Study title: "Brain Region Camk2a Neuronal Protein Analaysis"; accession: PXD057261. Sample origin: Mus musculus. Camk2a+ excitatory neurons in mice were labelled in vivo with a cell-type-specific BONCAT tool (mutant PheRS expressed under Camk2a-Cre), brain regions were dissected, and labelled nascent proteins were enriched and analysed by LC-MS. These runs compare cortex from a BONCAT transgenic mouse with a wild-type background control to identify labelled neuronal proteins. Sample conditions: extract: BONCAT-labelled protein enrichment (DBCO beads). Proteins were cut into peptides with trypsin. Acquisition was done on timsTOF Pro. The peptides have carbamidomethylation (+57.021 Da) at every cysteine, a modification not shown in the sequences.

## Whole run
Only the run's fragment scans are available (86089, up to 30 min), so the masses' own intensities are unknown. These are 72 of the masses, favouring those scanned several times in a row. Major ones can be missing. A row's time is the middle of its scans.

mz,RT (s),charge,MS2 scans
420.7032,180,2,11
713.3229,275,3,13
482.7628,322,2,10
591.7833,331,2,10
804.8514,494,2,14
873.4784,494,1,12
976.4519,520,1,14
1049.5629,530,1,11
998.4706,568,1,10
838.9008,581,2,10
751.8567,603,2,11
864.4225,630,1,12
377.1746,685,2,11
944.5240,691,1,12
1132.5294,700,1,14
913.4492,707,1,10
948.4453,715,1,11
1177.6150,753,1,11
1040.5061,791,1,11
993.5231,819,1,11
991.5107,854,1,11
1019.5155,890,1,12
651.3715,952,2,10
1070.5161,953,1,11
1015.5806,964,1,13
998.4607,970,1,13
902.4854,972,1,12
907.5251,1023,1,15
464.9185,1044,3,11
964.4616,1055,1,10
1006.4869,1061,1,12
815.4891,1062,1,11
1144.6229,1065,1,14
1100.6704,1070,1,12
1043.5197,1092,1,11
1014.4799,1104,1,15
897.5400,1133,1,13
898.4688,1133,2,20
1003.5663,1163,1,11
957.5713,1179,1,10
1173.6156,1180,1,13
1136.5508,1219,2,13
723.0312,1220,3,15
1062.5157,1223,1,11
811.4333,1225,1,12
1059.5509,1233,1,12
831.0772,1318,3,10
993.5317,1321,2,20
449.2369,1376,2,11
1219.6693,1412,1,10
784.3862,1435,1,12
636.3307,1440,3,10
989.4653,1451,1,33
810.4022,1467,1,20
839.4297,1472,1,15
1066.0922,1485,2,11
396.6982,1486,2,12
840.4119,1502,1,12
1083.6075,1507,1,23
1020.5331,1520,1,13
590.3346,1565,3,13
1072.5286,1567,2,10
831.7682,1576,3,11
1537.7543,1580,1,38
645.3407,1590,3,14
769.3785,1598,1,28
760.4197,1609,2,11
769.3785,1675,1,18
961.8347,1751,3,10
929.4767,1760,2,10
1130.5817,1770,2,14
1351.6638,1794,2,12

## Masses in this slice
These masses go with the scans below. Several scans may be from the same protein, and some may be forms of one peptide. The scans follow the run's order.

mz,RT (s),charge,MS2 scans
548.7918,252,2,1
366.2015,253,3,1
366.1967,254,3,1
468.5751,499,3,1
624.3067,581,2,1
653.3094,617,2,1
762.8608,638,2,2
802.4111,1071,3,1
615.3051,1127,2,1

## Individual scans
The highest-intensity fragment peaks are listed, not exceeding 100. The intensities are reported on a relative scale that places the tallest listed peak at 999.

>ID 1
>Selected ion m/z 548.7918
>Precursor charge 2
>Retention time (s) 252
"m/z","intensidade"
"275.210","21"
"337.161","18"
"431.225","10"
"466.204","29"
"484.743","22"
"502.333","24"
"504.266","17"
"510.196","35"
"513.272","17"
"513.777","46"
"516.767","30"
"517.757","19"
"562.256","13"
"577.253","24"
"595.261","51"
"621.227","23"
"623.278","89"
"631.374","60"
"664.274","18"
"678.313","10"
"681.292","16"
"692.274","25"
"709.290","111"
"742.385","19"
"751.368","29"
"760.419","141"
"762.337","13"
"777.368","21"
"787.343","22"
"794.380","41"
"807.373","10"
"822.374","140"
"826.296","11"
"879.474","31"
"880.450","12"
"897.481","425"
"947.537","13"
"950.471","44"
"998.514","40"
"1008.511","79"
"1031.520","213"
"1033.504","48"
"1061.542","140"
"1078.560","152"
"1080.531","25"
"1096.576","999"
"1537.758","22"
Peak labels:
275.21  y2
337.16  b3
466.20  b4
502.33  y4
504.27  y8-18^2
510.20  HEEN internal
513.27  y8^2
631.37  y5
681.29  a6
709.29  b6
760.42  y6
794.38  a7
822.37  b7
879.47  y7-18
880.45  y7-17
897.48  y7
950.47  b8
1008.51  y8-17
1096.58  p
Suggested sequence: AQHEENIKK
Certainty: 0.99
Alternatives: none

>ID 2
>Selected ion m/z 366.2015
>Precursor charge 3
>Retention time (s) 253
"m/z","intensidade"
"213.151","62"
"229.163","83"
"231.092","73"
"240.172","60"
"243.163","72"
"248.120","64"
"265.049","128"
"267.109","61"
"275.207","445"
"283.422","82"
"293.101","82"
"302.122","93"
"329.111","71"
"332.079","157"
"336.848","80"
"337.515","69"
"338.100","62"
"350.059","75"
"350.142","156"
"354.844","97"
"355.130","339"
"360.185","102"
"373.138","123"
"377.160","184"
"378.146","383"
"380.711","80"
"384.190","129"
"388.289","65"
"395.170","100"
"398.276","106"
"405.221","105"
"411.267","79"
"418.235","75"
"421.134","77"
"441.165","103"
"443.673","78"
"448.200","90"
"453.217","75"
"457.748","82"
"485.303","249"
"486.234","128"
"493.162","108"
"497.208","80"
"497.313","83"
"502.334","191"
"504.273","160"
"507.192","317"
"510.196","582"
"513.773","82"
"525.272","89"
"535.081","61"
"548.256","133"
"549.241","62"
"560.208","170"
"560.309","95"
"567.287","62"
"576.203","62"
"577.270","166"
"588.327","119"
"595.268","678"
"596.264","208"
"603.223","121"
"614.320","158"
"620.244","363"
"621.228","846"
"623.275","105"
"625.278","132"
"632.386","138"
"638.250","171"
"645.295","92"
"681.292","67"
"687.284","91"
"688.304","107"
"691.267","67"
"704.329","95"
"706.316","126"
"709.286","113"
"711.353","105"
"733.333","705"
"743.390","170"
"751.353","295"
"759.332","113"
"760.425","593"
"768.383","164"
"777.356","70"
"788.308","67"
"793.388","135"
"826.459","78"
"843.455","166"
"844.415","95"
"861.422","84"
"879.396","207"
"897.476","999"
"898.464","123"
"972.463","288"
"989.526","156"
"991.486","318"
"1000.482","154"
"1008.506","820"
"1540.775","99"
The same neutral mass as scan 1, in a different charge state and at about the same time. The peaks in common include that scan's b6, y2, y4, y6 and y7.
Peak labels:
275.21  y2
380.71  y6^2
388.29  y3
448.20  b4-18
485.30  y4-17
502.33  y4
504.27  y8-18^2
510.20  HEEN internal
681.29  a6
691.27  b6-18
709.29  b6
743.39  y6-17
760.43  y6
897.48  y7
1008.51  y8-17
Suggested sequence: AQHEENIKK
Certainty: 0.90
Alternatives: none

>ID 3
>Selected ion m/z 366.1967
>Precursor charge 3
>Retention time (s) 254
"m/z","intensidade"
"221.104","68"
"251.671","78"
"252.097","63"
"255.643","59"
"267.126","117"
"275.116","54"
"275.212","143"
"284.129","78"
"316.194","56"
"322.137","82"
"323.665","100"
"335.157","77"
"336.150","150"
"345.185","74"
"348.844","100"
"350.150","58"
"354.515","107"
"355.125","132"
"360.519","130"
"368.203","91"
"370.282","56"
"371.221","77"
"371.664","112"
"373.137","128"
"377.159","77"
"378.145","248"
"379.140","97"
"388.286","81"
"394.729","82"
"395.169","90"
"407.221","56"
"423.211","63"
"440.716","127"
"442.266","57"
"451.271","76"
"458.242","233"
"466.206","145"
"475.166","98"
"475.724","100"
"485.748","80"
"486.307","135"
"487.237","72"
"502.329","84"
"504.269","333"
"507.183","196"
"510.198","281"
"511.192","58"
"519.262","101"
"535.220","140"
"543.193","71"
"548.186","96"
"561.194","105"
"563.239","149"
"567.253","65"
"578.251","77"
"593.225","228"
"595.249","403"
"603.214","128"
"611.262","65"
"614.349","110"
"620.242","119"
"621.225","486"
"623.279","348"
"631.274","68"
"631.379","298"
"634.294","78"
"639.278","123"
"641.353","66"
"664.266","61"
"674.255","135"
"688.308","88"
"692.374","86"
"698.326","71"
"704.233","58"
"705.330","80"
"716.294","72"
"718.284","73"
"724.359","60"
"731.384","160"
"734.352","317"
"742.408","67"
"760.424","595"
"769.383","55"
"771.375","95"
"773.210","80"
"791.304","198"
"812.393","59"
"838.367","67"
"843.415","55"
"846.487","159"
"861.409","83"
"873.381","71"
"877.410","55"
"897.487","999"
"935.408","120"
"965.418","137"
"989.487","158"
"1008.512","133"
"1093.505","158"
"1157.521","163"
The same neutral mass as scan 1, at another charge and at about the same time. Shared peaks include scan 1's b4, y2, y4, y5, y6 and y7.
Peak labels:
251.67  y4^2
275.21  y2
316.19  y5^2
355.13  EEN-18 internal
360.52  p-17^3
370.28  y3-18
373.14  EEN internal
377.16  QHE-18 internal
388.29  y3
395.17  QHE internal
466.21  b4
502.33  y4
504.27  y8-18^2
510.20  HEEN internal
567.25  a5
595.25  b5
614.35  y5-17
631.38  y5
742.41  y6-18
760.42  y6
897.49  y7
1008.51  y8-17
Suggested sequence: AQHEENIKK
Certainty: 0.99
Alternatives: none

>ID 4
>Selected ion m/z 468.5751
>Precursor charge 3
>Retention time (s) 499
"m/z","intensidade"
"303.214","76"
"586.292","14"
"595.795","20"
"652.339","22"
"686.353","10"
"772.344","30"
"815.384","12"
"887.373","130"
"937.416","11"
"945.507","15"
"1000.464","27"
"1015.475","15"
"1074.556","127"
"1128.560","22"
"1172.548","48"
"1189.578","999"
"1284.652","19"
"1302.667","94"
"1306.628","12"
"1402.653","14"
Peak labels:
303.21  y2
586.29  y9-18^2
686.35  y5-17
945.51  y7
1074.56  y8
1172.55  y9-17
1189.58  y9
1284.65  y10-18
1302.67  y10
Suggested sequence: TIDEELERDKR
Certainty: 0.99
Alternatives: none

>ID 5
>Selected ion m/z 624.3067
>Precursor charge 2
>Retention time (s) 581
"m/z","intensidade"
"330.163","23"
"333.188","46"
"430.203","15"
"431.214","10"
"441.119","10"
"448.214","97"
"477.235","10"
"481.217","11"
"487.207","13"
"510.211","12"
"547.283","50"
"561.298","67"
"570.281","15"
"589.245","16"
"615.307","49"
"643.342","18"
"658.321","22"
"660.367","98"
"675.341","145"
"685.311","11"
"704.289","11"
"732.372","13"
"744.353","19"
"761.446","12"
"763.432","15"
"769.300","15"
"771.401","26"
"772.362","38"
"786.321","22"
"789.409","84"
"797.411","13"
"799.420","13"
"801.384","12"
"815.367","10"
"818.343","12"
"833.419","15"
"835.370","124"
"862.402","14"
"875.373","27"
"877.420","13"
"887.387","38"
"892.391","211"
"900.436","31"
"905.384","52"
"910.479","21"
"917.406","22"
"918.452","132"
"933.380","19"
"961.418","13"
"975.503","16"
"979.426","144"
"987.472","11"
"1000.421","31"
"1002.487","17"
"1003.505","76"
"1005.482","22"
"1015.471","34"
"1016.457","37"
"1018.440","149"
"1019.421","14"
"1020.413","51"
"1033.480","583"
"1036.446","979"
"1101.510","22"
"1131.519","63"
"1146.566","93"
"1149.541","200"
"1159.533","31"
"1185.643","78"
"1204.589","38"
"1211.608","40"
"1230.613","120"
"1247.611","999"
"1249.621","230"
Relative to scan 4, this peptide measures about 156.10 Da lighter. Shifted by that mass: scan 4's y7 to 789.41 (y6 here), y8 to 918.45 (y7 here), y9 to 1033.48 (y8 here), y10 to 1146.57 (y9 here).
Peak labels:
330.16  b3
487.21  IDEE internal
547.28  y4
615.31  p-18^2
643.34  y5-17
660.37  y5
771.40  y6-18
789.41  y6
900.44  y7-18
918.45  y7
1015.47  y8-18
1016.46  y8-17
1033.48  y8
1101.51  b9
1146.57  y9
1247.61  p
Suggested sequence: TIDEELERDK
Certainty: 0.99
Alternatives: none
Another precursor seems to contribute: VIGSGCNLDSAR/2 at m/z 624.81, with y3 333.19, y4 448.21, y5 561.30, y6 675.34, y7 835.37, y8 892.39, y9 979.43, y10 1036.45

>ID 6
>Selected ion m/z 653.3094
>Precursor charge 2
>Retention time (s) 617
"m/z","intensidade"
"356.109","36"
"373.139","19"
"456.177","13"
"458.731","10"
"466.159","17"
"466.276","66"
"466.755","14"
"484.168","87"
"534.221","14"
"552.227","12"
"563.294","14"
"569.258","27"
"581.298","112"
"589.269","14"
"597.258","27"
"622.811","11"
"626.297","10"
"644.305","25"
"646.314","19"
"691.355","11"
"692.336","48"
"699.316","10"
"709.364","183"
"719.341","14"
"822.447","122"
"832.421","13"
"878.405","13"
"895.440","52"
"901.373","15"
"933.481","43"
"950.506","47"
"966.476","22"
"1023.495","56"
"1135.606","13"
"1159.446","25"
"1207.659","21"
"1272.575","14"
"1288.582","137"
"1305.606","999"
Peak labels:
356.11  b3
466.16  b4-18
466.28  y3
466.76  y7-18^2
484.17  b4
563.29  y4-18
569.26  a5
597.26  b5
644.31  p-18^2
691.36  y5-18
692.34  y5-17
709.36  y5
822.45  y6
933.48  y7-17
950.51  y7
1305.61  p
Suggested sequence: (-17.03)-QEDQLQDYRK
Certainty: 0.99
Alternatives: none

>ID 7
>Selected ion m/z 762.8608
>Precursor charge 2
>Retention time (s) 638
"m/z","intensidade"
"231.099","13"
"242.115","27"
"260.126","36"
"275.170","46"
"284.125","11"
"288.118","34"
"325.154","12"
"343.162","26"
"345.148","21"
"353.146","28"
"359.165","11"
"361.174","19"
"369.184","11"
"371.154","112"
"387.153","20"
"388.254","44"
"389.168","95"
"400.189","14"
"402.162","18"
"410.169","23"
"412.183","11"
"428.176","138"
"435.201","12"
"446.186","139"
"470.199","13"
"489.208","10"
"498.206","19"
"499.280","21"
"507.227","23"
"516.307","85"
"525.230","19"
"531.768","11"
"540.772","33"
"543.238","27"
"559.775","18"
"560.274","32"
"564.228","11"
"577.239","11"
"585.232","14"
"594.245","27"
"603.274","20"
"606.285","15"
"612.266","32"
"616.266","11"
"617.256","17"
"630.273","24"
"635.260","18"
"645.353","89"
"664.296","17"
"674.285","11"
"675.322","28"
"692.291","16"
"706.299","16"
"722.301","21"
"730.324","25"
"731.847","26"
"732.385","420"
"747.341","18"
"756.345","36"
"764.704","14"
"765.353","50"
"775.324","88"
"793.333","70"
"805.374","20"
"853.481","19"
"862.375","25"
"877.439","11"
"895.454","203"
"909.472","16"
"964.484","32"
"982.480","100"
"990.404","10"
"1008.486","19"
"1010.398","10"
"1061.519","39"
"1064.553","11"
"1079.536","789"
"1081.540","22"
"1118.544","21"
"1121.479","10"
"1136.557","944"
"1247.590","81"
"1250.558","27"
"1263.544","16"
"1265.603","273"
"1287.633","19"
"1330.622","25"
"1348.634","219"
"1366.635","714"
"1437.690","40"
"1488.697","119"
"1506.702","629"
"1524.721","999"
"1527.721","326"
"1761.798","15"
Peak labels:
231.10  TE internal
242.12  b3-18
260.13  b3
275.17  y3
284.13  EGP internal
288.12  TEG internal
371.15  b4-18
388.25  y4
389.17  b4
428.18  b5-18
446.19  b5
499.28  y5-17
516.31  y5
525.23  b6-18
543.24  b6
559.78  y11-18^2
560.27  y11-17^2
564.23  PSYSE internal
612.27  b7-18
630.27  b7
645.35  y6
675.32  y13-17^2
692.29  PSYSEQ internal
732.39  y7
775.32  b8-18
793.33  b8
877.44  y8-18
895.45  y8
964.48  y9-18
982.48  y9
1061.52  y10-18
1079.54  y10
1118.54  y11-18
1136.56  y11
1247.59  y12-18
1250.56  b12
1265.60  y12
1348.63  y13-18
1366.64  y13
1437.69  y14
1524.72  p
Suggested sequence: SATEGPSYSEQLGAK
Certainty: 0.99
Alternatives: none

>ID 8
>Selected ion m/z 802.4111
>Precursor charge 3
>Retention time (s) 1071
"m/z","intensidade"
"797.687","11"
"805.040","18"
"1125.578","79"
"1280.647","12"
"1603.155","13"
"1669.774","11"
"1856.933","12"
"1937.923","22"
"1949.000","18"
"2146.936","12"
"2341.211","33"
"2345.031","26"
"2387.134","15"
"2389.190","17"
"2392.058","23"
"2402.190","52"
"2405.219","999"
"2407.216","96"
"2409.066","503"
Peak labels:
1125.58  y10
1280.65  b12
1669.77  y15
1856.93  b17
2405.22  p
Suggested sequence: GRPALQLPGQM(+15.99)DPGWHVSSVTR
Certainty: 0.60
Alternatives: anything else (0.40)

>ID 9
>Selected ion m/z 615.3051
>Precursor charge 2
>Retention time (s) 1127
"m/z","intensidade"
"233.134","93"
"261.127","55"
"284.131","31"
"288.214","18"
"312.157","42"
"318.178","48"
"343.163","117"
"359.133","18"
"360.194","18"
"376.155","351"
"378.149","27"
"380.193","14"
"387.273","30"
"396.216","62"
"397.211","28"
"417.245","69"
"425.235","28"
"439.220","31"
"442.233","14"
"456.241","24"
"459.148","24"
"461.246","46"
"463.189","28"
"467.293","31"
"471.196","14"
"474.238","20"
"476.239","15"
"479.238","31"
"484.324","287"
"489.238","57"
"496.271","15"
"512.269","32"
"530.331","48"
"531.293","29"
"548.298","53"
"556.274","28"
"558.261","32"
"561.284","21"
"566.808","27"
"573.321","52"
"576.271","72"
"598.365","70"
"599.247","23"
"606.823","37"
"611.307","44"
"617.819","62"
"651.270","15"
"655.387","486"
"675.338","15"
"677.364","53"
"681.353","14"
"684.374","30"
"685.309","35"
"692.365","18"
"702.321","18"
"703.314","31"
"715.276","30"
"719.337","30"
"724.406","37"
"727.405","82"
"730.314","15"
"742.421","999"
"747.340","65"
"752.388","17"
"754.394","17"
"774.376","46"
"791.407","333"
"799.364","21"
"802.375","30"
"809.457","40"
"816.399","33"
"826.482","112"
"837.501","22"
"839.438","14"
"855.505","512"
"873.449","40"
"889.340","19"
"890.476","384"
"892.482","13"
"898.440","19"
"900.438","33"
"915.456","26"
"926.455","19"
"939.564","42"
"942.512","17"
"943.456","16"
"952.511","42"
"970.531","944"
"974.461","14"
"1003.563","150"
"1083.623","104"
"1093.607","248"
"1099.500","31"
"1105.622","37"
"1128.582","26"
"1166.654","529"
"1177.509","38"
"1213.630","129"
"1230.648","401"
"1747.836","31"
Peak labels: no assignments
Suggested sequence: no confident match
Part of the spectrum fits: M(+15.99)IDLSGNPVLR/2 at m/z 615.83, with b2 261.13, b3 376.16, y3 387.27, y4 484.32, b4 489.24, b5 576.27, y5 598.37, y6 655.39, y7 742.42, y8 855.51, b9 943.46, y9 970.53, y10 1083.62

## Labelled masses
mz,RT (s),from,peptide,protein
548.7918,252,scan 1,AQHEENIKK,Golm2
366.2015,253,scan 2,AQHEENIKK,Golm2
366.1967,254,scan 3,AQHEENIKK,Golm2
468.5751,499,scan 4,TIDEELERDKR,Tmx2
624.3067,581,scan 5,TIDEELERDK,Tmx2
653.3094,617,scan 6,(-17.03)-QEDQLQDYRK,Golm2
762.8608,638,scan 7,SATEGPSYSEQLGAK,Cdkl5
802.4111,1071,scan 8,GRPALQLPGQM(+15.99)DPGWHVSSVTR (uncertain),"Cdkl5, if the peptide is right"
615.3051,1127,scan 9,not assigned,-

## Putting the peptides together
- Scans 1, 2, 3 and 6: 2 peptides of Protein GOLM2 (Golm2, Q6P2L7). These scans cover residues 140-149 and 174-182 of its 435 residues.
- Scans 4 and 5: 2 peptides of Thioredoxin-related transmembrane protein 2 (Tmx2, Q9D710). These scans cover residues 145-155 of its 295 residues.